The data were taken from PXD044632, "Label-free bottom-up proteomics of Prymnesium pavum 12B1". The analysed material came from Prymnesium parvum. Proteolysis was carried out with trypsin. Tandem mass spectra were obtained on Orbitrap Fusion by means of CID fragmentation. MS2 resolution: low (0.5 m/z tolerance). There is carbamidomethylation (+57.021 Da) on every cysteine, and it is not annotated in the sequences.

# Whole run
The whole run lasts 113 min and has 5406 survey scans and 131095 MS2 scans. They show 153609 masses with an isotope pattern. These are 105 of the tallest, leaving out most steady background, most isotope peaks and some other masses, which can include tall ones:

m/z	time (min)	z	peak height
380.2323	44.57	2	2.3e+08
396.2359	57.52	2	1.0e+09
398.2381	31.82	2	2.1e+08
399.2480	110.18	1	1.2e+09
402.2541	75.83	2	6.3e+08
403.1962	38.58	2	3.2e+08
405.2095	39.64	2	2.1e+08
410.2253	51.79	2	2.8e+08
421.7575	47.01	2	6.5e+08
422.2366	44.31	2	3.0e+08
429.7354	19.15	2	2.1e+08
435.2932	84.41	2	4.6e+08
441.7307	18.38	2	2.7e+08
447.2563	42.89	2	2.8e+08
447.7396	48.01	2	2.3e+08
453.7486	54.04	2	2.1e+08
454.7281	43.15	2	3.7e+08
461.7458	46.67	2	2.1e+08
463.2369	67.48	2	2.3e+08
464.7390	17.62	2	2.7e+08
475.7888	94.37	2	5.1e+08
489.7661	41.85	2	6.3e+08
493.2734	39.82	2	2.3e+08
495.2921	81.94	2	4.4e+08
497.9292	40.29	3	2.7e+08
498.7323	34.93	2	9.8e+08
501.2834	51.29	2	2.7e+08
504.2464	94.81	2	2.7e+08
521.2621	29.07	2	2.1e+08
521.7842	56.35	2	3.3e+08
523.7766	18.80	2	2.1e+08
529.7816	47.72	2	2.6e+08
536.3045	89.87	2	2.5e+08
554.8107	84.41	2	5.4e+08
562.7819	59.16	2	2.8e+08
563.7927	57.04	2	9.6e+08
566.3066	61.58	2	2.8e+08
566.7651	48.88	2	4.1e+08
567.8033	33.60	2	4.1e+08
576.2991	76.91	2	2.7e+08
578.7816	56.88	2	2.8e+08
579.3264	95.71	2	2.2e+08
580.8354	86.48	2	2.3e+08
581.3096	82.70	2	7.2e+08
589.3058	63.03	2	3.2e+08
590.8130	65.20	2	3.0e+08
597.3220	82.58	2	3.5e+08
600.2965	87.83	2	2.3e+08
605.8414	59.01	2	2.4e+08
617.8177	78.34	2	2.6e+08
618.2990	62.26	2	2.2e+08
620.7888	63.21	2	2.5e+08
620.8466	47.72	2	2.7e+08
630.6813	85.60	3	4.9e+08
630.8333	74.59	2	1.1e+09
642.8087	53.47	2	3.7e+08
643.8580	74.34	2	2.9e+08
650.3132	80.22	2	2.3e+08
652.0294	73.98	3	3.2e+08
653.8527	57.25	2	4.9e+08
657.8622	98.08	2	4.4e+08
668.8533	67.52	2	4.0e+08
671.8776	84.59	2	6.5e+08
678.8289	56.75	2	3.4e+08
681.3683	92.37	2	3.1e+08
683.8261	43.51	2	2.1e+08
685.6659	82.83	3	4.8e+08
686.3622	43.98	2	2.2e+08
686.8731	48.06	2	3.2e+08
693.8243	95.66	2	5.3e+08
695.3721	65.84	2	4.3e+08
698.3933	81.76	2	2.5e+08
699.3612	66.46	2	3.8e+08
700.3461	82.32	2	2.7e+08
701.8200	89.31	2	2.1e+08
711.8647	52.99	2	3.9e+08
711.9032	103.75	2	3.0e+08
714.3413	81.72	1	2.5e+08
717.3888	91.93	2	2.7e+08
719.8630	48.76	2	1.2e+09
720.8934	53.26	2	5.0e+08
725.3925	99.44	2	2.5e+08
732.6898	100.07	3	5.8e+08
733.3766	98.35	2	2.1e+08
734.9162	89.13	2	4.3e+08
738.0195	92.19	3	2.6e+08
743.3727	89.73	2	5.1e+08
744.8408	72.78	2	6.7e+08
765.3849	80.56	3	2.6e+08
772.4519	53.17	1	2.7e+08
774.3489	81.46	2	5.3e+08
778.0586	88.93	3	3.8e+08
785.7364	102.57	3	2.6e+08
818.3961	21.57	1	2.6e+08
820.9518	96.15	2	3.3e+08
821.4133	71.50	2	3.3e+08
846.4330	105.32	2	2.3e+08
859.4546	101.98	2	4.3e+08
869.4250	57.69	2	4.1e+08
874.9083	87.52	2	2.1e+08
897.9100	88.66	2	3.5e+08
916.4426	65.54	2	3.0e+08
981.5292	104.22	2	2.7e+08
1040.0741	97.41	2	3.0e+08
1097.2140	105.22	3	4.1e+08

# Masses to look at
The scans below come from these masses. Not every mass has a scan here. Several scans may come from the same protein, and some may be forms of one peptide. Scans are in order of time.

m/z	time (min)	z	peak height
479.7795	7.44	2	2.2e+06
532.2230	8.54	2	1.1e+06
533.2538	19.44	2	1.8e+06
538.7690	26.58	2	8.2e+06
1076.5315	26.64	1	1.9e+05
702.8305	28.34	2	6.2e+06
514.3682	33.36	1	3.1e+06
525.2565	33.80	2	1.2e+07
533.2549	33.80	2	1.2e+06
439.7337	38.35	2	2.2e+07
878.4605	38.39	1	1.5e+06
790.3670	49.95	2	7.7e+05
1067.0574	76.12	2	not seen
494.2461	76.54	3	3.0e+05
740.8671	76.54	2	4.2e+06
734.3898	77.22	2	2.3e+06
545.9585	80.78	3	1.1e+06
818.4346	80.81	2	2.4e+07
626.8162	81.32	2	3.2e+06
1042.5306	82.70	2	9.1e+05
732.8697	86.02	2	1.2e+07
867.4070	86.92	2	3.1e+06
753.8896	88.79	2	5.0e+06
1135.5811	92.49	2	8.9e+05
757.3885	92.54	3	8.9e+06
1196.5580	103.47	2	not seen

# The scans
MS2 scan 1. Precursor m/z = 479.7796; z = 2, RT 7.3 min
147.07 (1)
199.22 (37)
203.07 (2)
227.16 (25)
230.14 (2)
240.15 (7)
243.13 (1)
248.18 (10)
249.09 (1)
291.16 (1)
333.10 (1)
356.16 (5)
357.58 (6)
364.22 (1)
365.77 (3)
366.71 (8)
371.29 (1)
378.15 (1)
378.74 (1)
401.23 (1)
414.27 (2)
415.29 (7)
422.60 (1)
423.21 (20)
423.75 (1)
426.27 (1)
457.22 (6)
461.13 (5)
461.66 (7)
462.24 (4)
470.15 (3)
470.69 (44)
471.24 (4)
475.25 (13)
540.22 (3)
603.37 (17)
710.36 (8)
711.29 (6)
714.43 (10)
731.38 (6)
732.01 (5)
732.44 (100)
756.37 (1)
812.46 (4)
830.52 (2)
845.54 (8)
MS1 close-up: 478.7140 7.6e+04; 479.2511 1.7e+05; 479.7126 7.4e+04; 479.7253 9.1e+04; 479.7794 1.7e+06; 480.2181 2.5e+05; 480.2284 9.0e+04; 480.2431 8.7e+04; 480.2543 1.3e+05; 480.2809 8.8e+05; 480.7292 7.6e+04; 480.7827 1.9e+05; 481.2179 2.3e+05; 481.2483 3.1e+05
Ion assignments:
147.07	y1
291.16	y3
475.25	y5
603.37	y6
732.44	y7
366.71	y7^2
845.54	y8
423.21	y8^2
227.16	b2
356.16	b3
812.46	b8
457.22	y5-H2O
714.43	y7-H2O
414.27	y8-H2O^2
199.22	a2
470.69	p-H2O^2
Proposed sequence: IIEKPSGSK
ID confidence: high
Other possibilities: none

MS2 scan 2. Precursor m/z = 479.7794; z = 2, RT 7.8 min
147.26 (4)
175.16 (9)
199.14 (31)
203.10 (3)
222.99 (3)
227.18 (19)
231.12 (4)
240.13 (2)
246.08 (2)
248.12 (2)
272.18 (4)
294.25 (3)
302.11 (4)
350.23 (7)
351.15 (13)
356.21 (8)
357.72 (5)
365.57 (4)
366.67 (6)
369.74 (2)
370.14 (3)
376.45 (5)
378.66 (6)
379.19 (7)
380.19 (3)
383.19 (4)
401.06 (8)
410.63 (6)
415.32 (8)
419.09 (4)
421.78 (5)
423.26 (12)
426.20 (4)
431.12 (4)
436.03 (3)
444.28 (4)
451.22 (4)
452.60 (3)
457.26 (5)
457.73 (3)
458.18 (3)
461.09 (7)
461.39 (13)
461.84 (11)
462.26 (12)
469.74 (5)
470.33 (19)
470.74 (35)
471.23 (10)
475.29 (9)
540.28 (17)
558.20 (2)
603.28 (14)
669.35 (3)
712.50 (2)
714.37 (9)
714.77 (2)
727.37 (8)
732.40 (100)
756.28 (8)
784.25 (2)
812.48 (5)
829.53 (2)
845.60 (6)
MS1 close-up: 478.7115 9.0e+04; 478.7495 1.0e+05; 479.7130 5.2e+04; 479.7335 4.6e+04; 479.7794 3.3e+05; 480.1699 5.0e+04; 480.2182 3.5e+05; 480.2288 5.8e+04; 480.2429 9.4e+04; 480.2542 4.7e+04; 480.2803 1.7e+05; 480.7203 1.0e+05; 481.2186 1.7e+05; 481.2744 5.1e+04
Same precursor as scan 1. Recurring here: that scan's b2, b3, b8, y1, y5, y6, y7 and y8^2.
Ion assignments:
147.26	y1
475.29	y5
603.28	y6
732.40	y7
423.26	y8^2
227.18	b2
356.21	b3
812.48	b8
457.26	y5-H2O
714.37	y7-H2O
199.14	a2
470.74	p-H2O^2
Proposed sequence: IIEKPSGSK
ID confidence: high
Other possibilities: none

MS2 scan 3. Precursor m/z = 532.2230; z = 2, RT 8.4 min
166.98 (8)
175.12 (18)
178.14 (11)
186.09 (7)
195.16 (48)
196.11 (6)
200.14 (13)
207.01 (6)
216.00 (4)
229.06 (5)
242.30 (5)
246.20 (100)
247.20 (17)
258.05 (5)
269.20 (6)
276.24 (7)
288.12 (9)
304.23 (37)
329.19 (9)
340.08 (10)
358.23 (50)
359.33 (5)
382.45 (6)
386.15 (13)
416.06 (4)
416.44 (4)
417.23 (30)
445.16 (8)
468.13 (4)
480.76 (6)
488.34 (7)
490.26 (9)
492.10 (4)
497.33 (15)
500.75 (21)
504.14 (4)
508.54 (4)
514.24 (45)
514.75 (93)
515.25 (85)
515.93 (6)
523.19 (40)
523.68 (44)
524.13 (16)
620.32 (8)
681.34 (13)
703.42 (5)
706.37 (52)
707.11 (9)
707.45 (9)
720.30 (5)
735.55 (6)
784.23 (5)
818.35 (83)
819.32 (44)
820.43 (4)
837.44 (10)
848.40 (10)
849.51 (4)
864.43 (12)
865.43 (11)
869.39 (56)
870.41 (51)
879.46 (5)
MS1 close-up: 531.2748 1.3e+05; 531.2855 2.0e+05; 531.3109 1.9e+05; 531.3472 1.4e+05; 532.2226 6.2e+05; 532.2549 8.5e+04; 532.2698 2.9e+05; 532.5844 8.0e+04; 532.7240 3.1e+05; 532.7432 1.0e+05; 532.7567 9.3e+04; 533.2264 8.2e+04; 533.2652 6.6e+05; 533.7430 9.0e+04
Ion assignments:
175.12	y1
246.20	y2
490.26	y4
706.37	y6
869.39	y7
195.16	b2
358.23	b3
445.16	b4
703.42	b6
818.35	b7
178.14	b2-NH3
340.08	b3-H2O
417.23	a4
523.19	p-H2O^2
359.33	b3 iso1
819.32	b7 iso1
Proposed sequence: GHYSEEDAR
ID confidence: high
Other possibilities: none

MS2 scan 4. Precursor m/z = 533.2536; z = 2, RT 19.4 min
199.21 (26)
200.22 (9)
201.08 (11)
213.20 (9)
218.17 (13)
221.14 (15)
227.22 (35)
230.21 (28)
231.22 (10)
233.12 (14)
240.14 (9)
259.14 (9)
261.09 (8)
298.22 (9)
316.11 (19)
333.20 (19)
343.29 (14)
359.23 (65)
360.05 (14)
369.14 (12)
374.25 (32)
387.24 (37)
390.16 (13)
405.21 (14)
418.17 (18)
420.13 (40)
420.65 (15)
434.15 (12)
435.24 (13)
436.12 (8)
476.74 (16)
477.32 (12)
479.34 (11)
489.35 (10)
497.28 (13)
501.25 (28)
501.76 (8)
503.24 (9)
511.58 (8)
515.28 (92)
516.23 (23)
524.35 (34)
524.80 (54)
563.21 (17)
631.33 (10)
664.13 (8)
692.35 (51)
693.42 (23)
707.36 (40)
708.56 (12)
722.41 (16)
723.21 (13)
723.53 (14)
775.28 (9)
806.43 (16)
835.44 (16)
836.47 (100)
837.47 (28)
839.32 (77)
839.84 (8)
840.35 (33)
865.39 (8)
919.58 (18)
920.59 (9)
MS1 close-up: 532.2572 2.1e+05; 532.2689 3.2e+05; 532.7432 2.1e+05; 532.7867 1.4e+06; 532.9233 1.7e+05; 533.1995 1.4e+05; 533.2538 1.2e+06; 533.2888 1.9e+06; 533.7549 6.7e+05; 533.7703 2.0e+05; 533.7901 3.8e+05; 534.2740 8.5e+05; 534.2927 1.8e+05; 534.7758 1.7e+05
Ion assignments:
435.24	y3
563.21	y4
692.35	y5
839.32	y6
420.13	y6^2
476.74	y7^2
227.22	b2
374.25	b3
503.24	b4
631.33	b5
919.58	b7
418.17	y3-NH3
199.21	a2
524.35	p-H2O^2
693.42	y5 iso1
920.59	b7 iso1
Proposed sequence: LLM[Oxidation]EQCQK
ID confidence: high
Other possibilities: none

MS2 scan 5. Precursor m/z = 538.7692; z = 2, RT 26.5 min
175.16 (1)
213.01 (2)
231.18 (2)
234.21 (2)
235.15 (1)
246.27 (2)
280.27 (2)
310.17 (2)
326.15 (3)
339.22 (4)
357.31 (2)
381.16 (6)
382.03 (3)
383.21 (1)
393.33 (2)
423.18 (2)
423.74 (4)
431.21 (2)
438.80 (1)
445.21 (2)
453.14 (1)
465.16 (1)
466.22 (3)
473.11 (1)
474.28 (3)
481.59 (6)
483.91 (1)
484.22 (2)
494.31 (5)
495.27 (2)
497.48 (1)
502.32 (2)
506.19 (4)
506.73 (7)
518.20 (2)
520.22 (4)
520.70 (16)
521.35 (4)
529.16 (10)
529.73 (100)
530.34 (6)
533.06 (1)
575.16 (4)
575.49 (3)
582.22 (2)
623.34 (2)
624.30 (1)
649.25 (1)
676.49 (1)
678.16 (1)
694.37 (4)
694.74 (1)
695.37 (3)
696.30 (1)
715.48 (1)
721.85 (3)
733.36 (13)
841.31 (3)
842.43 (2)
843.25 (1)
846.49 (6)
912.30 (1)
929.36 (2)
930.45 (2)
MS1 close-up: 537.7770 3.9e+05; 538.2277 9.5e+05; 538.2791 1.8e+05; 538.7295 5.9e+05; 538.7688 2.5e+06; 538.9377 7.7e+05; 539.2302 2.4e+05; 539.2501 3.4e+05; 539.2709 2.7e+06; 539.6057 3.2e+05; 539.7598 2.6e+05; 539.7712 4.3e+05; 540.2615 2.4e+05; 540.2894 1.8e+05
Ion assignments:
234.21	y2
381.16	y3
733.36	y7
846.49	y8
423.74	y8^2
213.01	b2-H2O
326.15	b3-H2O
529.73	p-H2O^2
Proposed sequence: ETLGTGHFSK
ID confidence: high
Other possibilities: none

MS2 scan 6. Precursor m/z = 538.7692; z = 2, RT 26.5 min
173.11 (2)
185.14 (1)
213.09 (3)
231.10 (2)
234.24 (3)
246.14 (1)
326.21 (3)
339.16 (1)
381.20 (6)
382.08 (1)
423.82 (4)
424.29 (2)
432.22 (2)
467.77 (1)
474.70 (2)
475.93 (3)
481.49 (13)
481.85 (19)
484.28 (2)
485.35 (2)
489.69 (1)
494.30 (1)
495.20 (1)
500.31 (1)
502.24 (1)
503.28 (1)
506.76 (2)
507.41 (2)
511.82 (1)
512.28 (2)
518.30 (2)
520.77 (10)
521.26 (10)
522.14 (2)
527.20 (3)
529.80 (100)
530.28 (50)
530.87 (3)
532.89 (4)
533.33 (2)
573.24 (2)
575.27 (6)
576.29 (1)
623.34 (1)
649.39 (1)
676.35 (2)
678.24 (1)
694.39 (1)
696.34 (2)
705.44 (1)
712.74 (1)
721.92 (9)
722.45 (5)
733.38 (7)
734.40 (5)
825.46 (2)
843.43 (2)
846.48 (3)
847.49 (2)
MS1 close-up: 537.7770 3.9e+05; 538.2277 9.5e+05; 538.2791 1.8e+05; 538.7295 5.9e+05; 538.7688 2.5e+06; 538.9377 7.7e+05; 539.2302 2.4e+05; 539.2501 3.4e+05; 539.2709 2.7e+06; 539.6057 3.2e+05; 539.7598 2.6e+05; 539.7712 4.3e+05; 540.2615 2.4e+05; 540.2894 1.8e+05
Same precursor as scan 5 and at about the same time. The peaks in common include scan 5's y2, y3, y7, y8 and y8^2.
Ion assignments:
234.24	y2
381.20	y3
575.27	y5
676.35	y6
733.38	y7
846.48	y8
423.82	y8^2
231.10	b2
213.09	b2-H2O
326.21	b3-H2O
825.46	b8-H2O
529.80	p-H2O^2
382.08	y3 iso1
576.29	y5 iso1
847.49	y8 iso1
Proposed sequence: ETLGTGHFSK
ID confidence: high
Other possibilities: none

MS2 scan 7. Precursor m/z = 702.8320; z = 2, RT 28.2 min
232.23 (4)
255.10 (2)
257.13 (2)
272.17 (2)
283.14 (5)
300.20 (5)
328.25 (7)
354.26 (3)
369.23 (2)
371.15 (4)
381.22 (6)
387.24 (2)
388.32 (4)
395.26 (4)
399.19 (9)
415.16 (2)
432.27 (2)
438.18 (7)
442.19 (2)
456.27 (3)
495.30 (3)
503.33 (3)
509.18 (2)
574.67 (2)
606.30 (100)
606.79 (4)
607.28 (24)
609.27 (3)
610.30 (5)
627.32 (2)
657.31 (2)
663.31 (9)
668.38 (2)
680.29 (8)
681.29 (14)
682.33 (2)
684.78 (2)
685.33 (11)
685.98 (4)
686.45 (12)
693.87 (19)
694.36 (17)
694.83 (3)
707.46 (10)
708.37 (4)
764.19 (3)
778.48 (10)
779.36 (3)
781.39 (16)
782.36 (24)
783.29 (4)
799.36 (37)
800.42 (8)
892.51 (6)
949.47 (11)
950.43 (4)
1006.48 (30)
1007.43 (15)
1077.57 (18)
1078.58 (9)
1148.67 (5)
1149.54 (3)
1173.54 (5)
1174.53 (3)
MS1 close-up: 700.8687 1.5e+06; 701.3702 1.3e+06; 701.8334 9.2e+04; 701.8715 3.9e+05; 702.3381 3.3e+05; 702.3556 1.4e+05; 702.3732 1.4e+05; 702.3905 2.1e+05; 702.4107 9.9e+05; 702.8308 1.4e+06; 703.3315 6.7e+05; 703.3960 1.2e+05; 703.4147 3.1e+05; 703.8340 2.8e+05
Ion assignments:
232.23	y2
395.26	y3
509.18	y5
606.30	y6
707.46	y7
778.48	y8
892.51	y9
949.47	y10
1006.48	y11
1077.57	y12
1148.67	y13
257.13	b4
328.25	b5
399.19	b6
456.27	b7
627.32	b9
799.36	b11
1173.54	b15
381.22	b6-H2O
438.18	b7-H2O
495.30	b8-H2O
609.27	b9-H2O
680.29	b10-H2O
681.29	b10-NH3
781.39	b11-H2O
782.36	b11-NH3
300.20	a5
371.15	a6
693.87	p-H2O^2
682.33	b10-NH3 iso1
708.37	y7 iso1
779.36	y8 iso1
783.29	b11-NH3 iso1
800.42	b11 iso1
950.43	y10 iso1
1007.43	y11 iso1
1078.58	y12 iso1
1149.54	y13 iso1
1174.53	b15 iso1
Proposed sequence: GAGAAAGGNATPGGYGR
ID confidence: high
Other possibilities: none

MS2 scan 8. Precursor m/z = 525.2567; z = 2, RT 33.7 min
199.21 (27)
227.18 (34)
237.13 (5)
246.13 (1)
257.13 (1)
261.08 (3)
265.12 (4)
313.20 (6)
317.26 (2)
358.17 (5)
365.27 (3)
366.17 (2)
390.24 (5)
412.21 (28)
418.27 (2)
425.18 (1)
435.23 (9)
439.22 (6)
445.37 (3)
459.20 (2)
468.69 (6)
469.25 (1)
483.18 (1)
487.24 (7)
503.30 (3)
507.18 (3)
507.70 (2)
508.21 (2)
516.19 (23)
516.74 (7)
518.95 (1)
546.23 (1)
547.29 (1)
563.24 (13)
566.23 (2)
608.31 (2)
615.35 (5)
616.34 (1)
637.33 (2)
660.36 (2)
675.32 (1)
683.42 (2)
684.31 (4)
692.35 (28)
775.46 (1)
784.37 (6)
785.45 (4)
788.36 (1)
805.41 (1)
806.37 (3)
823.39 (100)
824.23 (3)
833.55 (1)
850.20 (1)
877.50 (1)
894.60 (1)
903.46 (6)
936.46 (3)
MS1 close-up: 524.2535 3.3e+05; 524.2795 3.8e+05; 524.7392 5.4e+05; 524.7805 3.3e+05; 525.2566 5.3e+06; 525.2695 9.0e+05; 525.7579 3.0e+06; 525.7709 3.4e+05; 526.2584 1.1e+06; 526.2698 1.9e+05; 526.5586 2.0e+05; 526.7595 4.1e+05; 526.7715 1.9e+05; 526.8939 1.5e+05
Relative to scan 4, this peptide measures about 15.99 Da lighter. Shared peaks include scan 4's b2, y3, y4 and y5. Moved by the same mass: scan 4's b3 to 358.17, b4 to 487.24, b5 to 615.35, b7 to 903.46, y6 to 823.39.
Ion assignments:
435.23	y3
563.24	y4
692.35	y5
823.39	y6
412.21	y6^2
936.46	y7
227.18	b2
358.17	b3
487.24	b4
615.35	b5
903.46	b7
806.37	y6-NH3
199.21	a2
516.19	p-H2O^2
616.34	b5 iso1
824.23	y6 iso1
Proposed sequence: LLMEQCQK
ID confidence: high
Other possibilities: none

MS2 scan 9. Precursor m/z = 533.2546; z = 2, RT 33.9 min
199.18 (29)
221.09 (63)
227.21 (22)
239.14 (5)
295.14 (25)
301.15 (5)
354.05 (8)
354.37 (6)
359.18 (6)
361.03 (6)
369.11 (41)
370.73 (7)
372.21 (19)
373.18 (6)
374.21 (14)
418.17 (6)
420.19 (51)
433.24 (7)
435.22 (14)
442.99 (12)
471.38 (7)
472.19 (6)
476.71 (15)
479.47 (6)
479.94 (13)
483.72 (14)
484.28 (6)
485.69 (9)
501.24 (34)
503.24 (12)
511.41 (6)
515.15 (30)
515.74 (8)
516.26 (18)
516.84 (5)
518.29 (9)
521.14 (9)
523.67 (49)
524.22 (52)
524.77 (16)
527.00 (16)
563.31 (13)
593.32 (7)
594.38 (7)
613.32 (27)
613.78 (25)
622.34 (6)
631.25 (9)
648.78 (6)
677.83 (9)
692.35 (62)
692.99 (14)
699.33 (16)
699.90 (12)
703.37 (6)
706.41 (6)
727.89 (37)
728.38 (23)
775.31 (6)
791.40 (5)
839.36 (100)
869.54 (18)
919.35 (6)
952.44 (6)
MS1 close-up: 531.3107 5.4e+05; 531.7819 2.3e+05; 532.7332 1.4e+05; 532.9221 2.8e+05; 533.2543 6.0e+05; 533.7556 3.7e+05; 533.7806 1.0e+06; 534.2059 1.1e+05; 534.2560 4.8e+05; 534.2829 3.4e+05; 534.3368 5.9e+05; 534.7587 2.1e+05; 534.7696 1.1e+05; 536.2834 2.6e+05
Same precursor as scan 4, but 14 min later. Recurring here: that scan's b5, b7, y3, y4, y5, y6, y6^2 and y7^2.
Ion assignments:
435.22	y3
563.31	y4
692.35	y5
839.36	y6
420.19	y6^2
952.44	y7
476.71	y7^2
227.21	b2
374.21	b3
503.24	b4
631.25	b5
791.40	b6
919.35	b7
418.17	y3-NH3
613.32	b5-H2O
199.18	a2
524.22	p-H2O^2
Proposed sequence: LLM[Oxidation]EQCQK
ID confidence: high
Other possibilities: none

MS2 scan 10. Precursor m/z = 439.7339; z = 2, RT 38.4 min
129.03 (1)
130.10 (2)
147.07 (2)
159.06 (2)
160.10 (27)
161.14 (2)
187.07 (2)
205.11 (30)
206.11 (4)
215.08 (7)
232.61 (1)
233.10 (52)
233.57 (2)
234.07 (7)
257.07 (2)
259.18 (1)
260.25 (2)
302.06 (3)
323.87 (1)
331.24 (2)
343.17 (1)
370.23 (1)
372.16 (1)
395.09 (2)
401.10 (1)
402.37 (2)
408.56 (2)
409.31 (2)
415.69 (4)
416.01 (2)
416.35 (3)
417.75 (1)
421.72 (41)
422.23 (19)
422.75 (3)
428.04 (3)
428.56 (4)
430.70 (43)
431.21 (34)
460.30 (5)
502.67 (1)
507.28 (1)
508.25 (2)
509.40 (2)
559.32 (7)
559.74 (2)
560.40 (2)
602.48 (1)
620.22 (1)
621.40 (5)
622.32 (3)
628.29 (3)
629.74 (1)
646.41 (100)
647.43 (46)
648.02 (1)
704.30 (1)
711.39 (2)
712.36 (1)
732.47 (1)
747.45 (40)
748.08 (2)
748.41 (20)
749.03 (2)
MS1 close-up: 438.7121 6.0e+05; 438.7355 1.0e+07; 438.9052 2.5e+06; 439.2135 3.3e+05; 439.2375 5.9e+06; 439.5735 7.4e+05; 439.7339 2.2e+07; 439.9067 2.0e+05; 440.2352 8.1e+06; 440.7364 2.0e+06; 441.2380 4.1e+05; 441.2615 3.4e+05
Ion assignments:
147.07	y1
331.24	y3
460.30	y4
559.32	y5
646.41	y6
747.45	y7
233.10	b2
628.29	y6-H2O
215.08	b2-H2O
302.06	b3-H2O
205.11	a2
430.70	p-H2O^2
647.43	y6 iso1
Proposed sequence: MTSVEALK
ID confidence: high
Other possibilities: none

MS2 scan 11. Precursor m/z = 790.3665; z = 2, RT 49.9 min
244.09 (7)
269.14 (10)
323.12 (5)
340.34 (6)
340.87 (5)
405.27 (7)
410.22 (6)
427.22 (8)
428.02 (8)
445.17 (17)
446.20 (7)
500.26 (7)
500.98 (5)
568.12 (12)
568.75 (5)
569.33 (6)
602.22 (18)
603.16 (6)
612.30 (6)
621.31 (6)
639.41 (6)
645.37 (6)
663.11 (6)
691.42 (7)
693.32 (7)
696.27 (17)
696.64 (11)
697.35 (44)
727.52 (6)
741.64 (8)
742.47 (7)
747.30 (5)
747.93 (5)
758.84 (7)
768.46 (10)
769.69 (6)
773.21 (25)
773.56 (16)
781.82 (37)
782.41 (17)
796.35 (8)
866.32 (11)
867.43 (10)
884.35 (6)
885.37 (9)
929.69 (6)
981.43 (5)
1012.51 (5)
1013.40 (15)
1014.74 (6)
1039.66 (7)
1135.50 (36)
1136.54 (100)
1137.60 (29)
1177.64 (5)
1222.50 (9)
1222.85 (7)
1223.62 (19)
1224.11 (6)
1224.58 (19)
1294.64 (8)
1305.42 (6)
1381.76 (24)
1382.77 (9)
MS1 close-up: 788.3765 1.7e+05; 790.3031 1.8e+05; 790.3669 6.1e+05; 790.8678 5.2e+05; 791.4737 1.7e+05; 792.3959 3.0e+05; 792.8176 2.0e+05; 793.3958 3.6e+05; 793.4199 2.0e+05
Ion assignments:
405.27	y3
568.12	y4
696.27	y6
981.43	y9
1135.50	y11
1222.50	y12
445.17	b5
884.35	b10
1012.51	b12
621.31	y5-H2O
269.14	b3-H2O
427.22	b5-H2O
428.02	b5-NH3
866.32	y8 or b10-H2O
Proposed sequence: AQSASPGDAVGAYETR
ID confidence: high
Other possibilities: none

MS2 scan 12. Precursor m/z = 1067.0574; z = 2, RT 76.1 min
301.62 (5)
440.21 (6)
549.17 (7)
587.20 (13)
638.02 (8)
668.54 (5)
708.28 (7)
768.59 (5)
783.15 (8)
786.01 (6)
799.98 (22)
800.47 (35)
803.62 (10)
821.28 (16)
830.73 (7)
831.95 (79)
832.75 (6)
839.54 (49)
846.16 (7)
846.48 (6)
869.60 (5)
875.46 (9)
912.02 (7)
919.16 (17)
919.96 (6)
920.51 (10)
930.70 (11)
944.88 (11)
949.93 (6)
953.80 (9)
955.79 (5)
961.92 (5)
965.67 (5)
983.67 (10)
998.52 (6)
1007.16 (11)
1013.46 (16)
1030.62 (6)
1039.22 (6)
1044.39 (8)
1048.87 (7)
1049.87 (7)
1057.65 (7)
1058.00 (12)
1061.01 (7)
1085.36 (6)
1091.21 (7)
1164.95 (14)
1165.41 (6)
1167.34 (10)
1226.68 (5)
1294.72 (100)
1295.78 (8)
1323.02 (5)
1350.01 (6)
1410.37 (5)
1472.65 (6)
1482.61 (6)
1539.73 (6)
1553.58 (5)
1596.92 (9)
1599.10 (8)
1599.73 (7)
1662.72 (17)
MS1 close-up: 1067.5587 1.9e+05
Ion assignments: no ion series assigned
Proposed sequence: no peptide assigned

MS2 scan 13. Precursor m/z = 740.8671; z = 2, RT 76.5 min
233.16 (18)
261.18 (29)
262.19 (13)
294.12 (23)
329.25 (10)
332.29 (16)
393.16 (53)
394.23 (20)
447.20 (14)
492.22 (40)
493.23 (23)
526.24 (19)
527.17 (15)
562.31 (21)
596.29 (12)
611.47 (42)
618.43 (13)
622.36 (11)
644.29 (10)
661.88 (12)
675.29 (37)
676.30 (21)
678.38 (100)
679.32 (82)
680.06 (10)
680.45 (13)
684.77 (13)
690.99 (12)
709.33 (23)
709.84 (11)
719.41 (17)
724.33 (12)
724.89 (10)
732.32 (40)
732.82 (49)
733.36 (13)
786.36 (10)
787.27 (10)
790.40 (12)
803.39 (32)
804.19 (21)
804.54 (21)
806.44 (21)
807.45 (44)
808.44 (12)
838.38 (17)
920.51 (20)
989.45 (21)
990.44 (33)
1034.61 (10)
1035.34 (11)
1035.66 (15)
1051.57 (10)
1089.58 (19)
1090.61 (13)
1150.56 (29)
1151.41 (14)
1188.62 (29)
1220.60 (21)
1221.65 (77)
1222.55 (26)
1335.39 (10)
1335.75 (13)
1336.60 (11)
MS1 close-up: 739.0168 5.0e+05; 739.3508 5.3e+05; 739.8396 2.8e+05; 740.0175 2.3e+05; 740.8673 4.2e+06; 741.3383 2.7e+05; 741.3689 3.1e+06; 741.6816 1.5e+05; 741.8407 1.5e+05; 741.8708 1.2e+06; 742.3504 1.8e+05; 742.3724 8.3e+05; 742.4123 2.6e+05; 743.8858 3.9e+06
Ion assignments:
294.12	y2
393.16	y3
492.22	y4
678.38	y6
806.44	y7
1034.61	y9
1220.60	y11
261.18	b2
332.29	b3
447.20	b4
562.31	b5
675.29	b6
803.39	b7
989.45	b9
786.36	b7-NH3
233.16	a2
732.32	p-H2O^2
732.82	p-NH3^2
804.19	b7 iso1
Proposed sequence: IFADDLQGEVVM[Oxidation]K
ID confidence: high
Other possibilities: none

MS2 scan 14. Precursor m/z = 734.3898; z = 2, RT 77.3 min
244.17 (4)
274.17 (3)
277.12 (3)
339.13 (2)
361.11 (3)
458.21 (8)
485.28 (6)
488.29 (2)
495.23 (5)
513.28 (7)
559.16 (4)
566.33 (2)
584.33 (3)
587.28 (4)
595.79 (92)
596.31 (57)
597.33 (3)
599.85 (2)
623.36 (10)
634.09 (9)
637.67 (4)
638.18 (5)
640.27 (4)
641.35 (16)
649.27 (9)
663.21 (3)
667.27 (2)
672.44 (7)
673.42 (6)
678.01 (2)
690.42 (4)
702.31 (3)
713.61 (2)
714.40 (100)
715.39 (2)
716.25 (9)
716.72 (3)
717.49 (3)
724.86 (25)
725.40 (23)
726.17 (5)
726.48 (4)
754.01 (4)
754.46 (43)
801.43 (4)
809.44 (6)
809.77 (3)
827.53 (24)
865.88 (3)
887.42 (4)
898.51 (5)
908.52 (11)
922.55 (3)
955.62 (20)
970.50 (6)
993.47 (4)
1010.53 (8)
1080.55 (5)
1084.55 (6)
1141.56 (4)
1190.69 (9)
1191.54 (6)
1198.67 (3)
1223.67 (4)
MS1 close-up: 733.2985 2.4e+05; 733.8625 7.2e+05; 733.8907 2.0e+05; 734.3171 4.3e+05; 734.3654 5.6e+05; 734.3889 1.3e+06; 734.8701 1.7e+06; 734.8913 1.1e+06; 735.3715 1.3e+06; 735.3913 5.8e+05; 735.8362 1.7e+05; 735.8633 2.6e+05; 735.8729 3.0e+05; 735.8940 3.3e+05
Ion assignments:
274.17	y2
714.40	y6
827.53	y7
898.51	y8
955.62	y9
1084.55	y10
1141.56	y11
1198.67	y12
599.85	y12^2
649.27	y13^2
513.28	b6
641.35	b8
754.46	b9
809.44	y7-H2O
495.23	b6-H2O
623.36	b8-H2O
725.40	p-H2O^2
715.39	y6 iso1
Proposed sequence: GIVGGEGAIPDEVVR
ID confidence: high
Other possibilities: none

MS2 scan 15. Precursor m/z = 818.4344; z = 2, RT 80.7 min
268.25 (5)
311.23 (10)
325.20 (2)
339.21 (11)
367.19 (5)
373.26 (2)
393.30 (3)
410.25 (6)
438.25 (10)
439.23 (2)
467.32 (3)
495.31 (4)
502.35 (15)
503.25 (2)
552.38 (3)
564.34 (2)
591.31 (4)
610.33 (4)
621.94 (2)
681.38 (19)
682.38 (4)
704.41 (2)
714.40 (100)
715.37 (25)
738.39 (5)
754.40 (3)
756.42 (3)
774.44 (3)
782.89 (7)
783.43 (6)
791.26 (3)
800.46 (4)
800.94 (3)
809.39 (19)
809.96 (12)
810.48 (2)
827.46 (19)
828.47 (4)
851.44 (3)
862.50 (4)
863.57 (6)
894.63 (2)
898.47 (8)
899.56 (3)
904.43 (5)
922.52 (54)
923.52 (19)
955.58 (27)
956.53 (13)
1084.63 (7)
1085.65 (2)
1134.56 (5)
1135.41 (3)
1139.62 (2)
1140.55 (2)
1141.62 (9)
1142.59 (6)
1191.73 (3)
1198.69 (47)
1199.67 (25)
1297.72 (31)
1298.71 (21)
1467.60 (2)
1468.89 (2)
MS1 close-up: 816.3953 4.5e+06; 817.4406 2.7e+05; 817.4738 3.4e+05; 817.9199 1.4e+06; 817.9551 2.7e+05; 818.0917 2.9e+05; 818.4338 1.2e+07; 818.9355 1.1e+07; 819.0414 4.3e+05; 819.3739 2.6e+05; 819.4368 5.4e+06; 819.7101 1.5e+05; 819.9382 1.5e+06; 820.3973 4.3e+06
Relative to scan 14, the neutral mass is about 168.09 Da heavier. The peaks in common include that scan's y6, y7, y8, y9, y10, y11 and y12. Moved by the same mass: that scan's b6 to 681.38 (b8 here), b8 to 809.39 (b10 here), b9 to 922.52 (b11 here).
Ion assignments:
373.26	y3
502.35	y4
714.40	y6
827.46	y7
898.47	y8
955.58	y9
1084.63	y10
1141.62	y11
1198.69	y12
1297.72	y13
782.89	y16^2
339.21	b4
438.25	b5
495.31	b6
552.38	b7
681.38	b8
738.39	b9
809.39	b10
922.52	b11
1134.56	b13
904.43	b11-H2O
311.23	a4
410.25	a5
467.32	a6
439.23	b5 iso1
503.25	y4 iso1
682.38	b8 iso1
715.37	y6 iso1
828.47	y7 iso1
899.56	y8 iso1
923.52	b11 iso1
956.53	y9 iso1
1085.65	y10 iso1
1135.41	b13 iso1
1142.59	y11 iso1
1199.67	y12 iso1
1298.71	y13 iso1
Proposed sequence: APGIVGGEGAIPDEVVR
ID confidence: high
Other possibilities: none

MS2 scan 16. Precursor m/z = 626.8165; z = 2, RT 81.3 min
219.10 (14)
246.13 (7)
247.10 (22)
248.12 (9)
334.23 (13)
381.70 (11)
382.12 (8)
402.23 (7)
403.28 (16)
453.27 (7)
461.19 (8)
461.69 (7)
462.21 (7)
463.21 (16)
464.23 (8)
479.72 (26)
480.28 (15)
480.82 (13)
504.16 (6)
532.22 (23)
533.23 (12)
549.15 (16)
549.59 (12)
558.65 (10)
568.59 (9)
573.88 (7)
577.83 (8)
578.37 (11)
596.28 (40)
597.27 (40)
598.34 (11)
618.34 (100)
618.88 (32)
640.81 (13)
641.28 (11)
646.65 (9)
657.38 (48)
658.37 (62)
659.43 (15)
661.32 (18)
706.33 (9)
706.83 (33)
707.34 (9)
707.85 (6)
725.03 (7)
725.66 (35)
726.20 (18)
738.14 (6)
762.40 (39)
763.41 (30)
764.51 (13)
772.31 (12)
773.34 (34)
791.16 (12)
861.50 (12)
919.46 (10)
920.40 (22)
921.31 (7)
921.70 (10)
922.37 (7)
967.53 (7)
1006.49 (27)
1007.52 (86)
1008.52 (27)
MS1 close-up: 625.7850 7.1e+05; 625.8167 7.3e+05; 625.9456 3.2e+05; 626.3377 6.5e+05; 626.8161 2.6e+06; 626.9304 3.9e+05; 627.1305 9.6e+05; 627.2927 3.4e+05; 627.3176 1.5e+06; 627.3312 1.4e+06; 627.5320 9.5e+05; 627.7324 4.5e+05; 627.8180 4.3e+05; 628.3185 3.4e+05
Ion assignments:
246.13	y2
402.23	y4
657.38	y7
772.31	y8
919.46	y9
1006.49	y10
247.10	b2
334.23	b3
596.28	b5
1007.52	b10
463.21	b4-H2O
578.37	b5-H2O
762.40	b7-H2O
219.10	a2
453.27	a4
1008.52	b10 iso1
Proposed sequence: VFSFDPSAGVAR
ID confidence: high
Other possibilities: none

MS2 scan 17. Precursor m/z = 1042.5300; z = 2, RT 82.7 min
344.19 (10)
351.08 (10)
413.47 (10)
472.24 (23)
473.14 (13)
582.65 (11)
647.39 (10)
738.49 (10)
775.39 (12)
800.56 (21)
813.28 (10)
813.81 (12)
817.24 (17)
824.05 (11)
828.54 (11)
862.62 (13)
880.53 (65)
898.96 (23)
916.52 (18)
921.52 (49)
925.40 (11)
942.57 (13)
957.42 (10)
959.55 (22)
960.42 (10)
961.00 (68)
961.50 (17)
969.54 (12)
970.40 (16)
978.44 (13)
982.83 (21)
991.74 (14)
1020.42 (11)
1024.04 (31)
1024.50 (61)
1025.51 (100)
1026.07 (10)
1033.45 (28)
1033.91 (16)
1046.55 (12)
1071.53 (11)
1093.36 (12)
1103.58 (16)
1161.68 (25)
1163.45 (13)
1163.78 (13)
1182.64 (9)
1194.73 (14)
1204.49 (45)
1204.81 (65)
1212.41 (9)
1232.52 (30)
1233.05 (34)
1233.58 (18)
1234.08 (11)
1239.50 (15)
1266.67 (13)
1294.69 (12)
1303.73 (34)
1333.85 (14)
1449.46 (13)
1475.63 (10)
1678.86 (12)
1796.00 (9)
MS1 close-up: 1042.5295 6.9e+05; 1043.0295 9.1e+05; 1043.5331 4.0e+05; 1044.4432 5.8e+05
Ion assignments:
921.52	y9
1204.81	y12
1303.73	y13
738.49	y15^2
898.96	y18^2
942.57	y19^2
472.24	b5
880.53	b9
1163.45	b12
969.54	b20^2
959.55	b10-H2O
1678.86	b17-H2O
1033.45	p-H2O^2
960.42	b10-H2O iso1
Proposed sequence: SLSPSHTAVPADIGTFDGIAK
ID confidence: fairly high
Other possibilities: none

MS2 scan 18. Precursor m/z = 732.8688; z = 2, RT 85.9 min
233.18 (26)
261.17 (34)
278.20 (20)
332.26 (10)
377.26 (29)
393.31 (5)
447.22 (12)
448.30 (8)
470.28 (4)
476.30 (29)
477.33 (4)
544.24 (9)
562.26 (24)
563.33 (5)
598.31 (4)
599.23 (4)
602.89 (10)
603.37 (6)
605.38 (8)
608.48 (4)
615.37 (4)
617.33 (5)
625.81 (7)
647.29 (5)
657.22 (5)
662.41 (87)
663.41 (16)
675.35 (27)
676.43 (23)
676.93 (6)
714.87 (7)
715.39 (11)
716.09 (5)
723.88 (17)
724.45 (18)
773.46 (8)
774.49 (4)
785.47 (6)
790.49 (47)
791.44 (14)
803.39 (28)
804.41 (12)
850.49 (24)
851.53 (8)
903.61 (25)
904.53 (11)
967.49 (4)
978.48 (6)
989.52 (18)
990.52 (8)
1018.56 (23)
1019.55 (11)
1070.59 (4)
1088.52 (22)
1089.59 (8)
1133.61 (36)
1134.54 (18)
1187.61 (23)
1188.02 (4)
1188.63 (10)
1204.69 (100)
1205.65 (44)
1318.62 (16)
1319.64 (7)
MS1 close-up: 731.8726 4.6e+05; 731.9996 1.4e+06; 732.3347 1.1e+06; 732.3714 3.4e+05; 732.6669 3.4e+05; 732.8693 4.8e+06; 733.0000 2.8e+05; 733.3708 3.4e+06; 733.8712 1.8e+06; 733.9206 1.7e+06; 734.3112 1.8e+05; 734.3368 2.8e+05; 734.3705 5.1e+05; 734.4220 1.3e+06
Compared with scan 13, the neutral mass is about 16.00 Da lighter. Shared peaks include scan 13's b2, b3, b4, b5, b6, b7 and b9. Shifted by that mass: scan 13's y2 to 278.20, y3 to 377.26, y4 to 476.30, y6 to 662.41, y7 to 790.49.
Ion assignments:
278.20	y2
377.26	y3
476.30	y4
605.38	y5
662.41	y6
790.49	y7
903.61	y8
1018.56	y9
1133.61	y10
1204.69	y11
602.89	y11^2
261.17	b2
332.26	b3
447.22	b4
562.26	b5
675.35	b6
803.39	b7
989.52	b9
1088.52	b10
1187.61	b11
1318.62	b12
773.46	y7-NH3
544.24	b5-H2O
657.22	b6-H2O
785.47	b7-H2O
1070.59	b10-H2O
233.18	a2
647.29	a6
723.88	p-H2O^2
477.33	y4 iso1
563.33	b5 iso1
663.41	y6 iso1
774.49	y7-NH3 iso1
791.44	y7 iso1
804.41	b7 iso1
904.53	y8 iso1
990.52	b9 iso1
1019.55	y9 iso1
1089.59	b10 iso1
1134.54	y10 iso1
1205.65	y11 iso1
1319.64	b12 iso1
Proposed sequence: IFADDLQGEVVMK
ID confidence: high
Other possibilities: none

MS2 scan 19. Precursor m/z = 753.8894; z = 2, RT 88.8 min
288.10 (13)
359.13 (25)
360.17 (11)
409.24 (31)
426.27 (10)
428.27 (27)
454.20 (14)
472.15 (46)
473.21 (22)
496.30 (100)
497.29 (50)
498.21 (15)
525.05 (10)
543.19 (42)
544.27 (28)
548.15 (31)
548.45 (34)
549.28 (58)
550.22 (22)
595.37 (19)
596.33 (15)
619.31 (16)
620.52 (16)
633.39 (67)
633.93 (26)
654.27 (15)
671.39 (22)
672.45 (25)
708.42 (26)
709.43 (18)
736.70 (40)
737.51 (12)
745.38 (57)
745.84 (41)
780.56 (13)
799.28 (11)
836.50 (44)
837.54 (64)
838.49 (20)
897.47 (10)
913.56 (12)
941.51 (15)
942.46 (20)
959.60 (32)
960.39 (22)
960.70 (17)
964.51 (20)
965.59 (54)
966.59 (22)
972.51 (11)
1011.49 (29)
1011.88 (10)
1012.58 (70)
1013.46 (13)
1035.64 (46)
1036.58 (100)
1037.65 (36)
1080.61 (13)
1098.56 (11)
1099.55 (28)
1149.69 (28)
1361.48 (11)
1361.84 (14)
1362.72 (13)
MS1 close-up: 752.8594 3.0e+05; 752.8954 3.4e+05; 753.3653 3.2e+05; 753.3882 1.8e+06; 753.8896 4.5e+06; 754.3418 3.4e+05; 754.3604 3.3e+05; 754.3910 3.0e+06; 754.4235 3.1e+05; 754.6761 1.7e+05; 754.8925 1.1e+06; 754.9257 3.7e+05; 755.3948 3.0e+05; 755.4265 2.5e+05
Ion assignments:
409.24	y3
496.30	y4
595.37	y5
708.42	y6
836.50	y8
964.51	y9
1035.64	y10
288.10	b3
359.13	b4
472.15	b5
543.19	b6
671.39	b7
799.28	b9
1011.49	b11
1098.56	b12
454.20	b5-H2O
654.27	b7-NH3
1080.61	b12-H2O
745.84	p-NH3^2
Proposed sequence: DGDALAQGALVSYVK
ID confidence: high
Other possibilities: none

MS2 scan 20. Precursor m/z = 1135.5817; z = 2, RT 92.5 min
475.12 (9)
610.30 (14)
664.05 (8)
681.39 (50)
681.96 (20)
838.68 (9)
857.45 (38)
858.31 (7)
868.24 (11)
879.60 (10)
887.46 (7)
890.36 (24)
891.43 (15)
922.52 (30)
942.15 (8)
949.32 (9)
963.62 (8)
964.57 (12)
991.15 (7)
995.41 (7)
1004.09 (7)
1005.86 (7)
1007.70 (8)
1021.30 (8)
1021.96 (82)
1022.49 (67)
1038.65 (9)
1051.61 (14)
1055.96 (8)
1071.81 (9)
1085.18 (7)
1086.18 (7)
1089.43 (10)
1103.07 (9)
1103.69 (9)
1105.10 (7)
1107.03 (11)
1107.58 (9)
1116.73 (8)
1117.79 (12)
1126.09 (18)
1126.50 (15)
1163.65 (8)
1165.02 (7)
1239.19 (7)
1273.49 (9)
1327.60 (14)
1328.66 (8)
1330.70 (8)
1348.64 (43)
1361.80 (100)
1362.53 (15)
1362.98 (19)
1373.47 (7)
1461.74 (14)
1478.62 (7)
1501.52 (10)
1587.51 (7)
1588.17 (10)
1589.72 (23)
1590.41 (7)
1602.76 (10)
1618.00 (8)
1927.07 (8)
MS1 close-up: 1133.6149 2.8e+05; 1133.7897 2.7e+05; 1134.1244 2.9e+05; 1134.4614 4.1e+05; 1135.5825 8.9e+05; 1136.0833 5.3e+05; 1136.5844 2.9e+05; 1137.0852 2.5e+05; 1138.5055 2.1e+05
Against scan 15, this peptide measures about 634.29 Da heavier. Recurring here: that scan's b8 and b11. Shifted by that mass: scan 15's y3 to 1007.70 (y8 here), y6 to 1348.64 (y11 here), y9 to 1589.72 (y14 here).
Ion assignments:
1007.70	y8
1348.64	y11
1589.72	y14
1051.61	y20^2
681.39	b8
922.52	b11
1362.53	b15
1618.00	b17
890.36	y7-H2O
1330.70	y11-H2O
879.60	y16-H2O^2
1461.74	y12 or b16
1126.50	p-H2O^2
Proposed sequence: APGIVGGEGAIPDEVVRDYDLK
ID confidence: fairly high
Other possibilities: none

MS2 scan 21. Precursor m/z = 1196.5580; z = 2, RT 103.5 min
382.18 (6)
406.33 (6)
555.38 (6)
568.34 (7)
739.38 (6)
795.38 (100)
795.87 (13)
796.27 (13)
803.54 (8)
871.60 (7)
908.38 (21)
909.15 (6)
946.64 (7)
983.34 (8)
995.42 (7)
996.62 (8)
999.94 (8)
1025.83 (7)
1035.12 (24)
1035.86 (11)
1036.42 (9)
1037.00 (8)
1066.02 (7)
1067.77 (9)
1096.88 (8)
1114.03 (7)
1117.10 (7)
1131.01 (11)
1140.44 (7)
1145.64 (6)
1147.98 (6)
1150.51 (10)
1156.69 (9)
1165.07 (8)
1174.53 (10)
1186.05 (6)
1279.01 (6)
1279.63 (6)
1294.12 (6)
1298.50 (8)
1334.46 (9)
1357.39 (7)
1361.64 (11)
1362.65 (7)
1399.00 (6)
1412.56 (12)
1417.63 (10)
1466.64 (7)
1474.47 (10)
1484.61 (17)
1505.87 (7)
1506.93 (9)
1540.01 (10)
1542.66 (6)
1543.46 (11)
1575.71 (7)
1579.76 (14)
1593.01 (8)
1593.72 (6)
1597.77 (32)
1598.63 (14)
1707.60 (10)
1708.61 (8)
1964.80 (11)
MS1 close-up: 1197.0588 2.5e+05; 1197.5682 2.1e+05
Ion assignments:
406.33	y3
795.38	y6
908.38	y7
1150.51	y9
1279.63	y10
1707.60	y14
1964.80	y17
1484.61	b15
1597.77	b16
1575.71	y13-NH3
1466.64	b15-H2O
1579.76	b16-H2O
1598.63	b16 iso1
1708.61	y14 iso1
Proposed sequence: GGISIGEADSPEEELLPYECVK
ID confidence: fairly high
Other possibilities: none

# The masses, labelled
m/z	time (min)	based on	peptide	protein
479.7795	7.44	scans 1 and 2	IIEKPSGSK	Protein kinase domain-containing protein (A0AB34IJG1)
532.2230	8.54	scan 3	GHYSEEDAR	Protein kinase domain-containing protein (A0AB34IJG1)
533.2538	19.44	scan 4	LLM[Oxidation]EQCQK	Protein kinase domain-containing protein (A0AB34IJG1)
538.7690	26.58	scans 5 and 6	ETLGTGHFSK	Protein kinase domain-containing protein (A0AB34IJG1)
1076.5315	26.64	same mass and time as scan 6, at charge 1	ETLGTGHFSK	Protein kinase domain-containing protein (A0AB34IJG1)
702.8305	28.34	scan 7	GAGAAAGGNATPGGYGR	CSD domain-containing protein (A0AB34JT52)
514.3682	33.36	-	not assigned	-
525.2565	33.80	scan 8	LLMEQCQK	Protein kinase domain-containing protein (A0AB34IJG1)
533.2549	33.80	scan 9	LLM[Oxidation]EQCQK	Protein kinase domain-containing protein (A0AB34IJG1)
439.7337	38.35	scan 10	MTSVEALK	Protein kinase domain-containing protein (A0AB34IJG1)
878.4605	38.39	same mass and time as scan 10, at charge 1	MTSVEALK	Protein kinase domain-containing protein (A0AB34IJG1)
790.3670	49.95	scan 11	AQSASPGDAVGAYETR	Uncharacterized protein (A0AB34JP72)
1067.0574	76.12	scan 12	not assigned	-
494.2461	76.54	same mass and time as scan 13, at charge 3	IFADDLQGEVVM[Oxidation]K	Protein kinase domain-containing protein (A0AB34IJG1)
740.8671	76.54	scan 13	IFADDLQGEVVM[Oxidation]K	Protein kinase domain-containing protein (A0AB34IJG1)
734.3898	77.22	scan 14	GIVGGEGAIPDEVVR	Protein kinase domain-containing protein (A0AB34IJG1)
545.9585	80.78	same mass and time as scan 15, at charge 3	APGIVGGEGAIPDEVVR	Protein kinase domain-containing protein (A0AB34IJG1)
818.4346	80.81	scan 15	APGIVGGEGAIPDEVVR	Protein kinase domain-containing protein (A0AB34IJG1)
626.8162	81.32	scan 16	VFSFDPSAGVAR	Uncharacterized protein (A0AB34JFH2)
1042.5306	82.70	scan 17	SLSPSHTAVPADIGTFDGIAK	Uncharacterized protein (A0AB34JFH2)
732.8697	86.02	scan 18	IFADDLQGEVVMK	Protein kinase domain-containing protein (A0AB34IJG1)
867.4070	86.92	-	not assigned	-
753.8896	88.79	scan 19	DGDALAQGALVSYVK	CSD domain-containing protein (A0AB34JT52)
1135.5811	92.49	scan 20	APGIVGGEGAIPDEVVRDYDLK	Protein kinase domain-containing protein (A0AB34IJG1)
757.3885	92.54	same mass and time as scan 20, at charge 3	APGIVGGEGAIPDEVVRDYDLK	Protein kinase domain-containing protein (A0AB34IJG1)
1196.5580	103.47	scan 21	GGISIGEADSPEEELLPYECVK	Uncharacterized protein (A0AB34JP72)

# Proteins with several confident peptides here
- Scans 1, 2, 3, 4, 5, 6, 8, 9, 10, 13, 14, 15, 18 and 20: 9 peptides of Protein kinase domain-containing protein (AB1Y20_011543, A0AB34IJG1). These scans cover residues 2-33, 50-58, 110-118, 167-179, 268-275 and 422-429 of its 440 residues.
- Scans 7 and 19: 2 peptides of CSD domain-containing protein (AB1Y20_019021, A0AB34JT52). These scans cover residues 157-171 and 272-288 of its 304 residues.
- Scans 11 and 21: 2 peptides of Uncharacterized protein (AB1Y20_018037, A0AB34JP72). These scans cover residues 126-163 of its 476 residues.
- Scans 16 and 17: 2 peptides of Uncharacterized protein (AB1Y20_022142, A0AB34JFH2). These scans cover residues 102-134 of its 255 residues.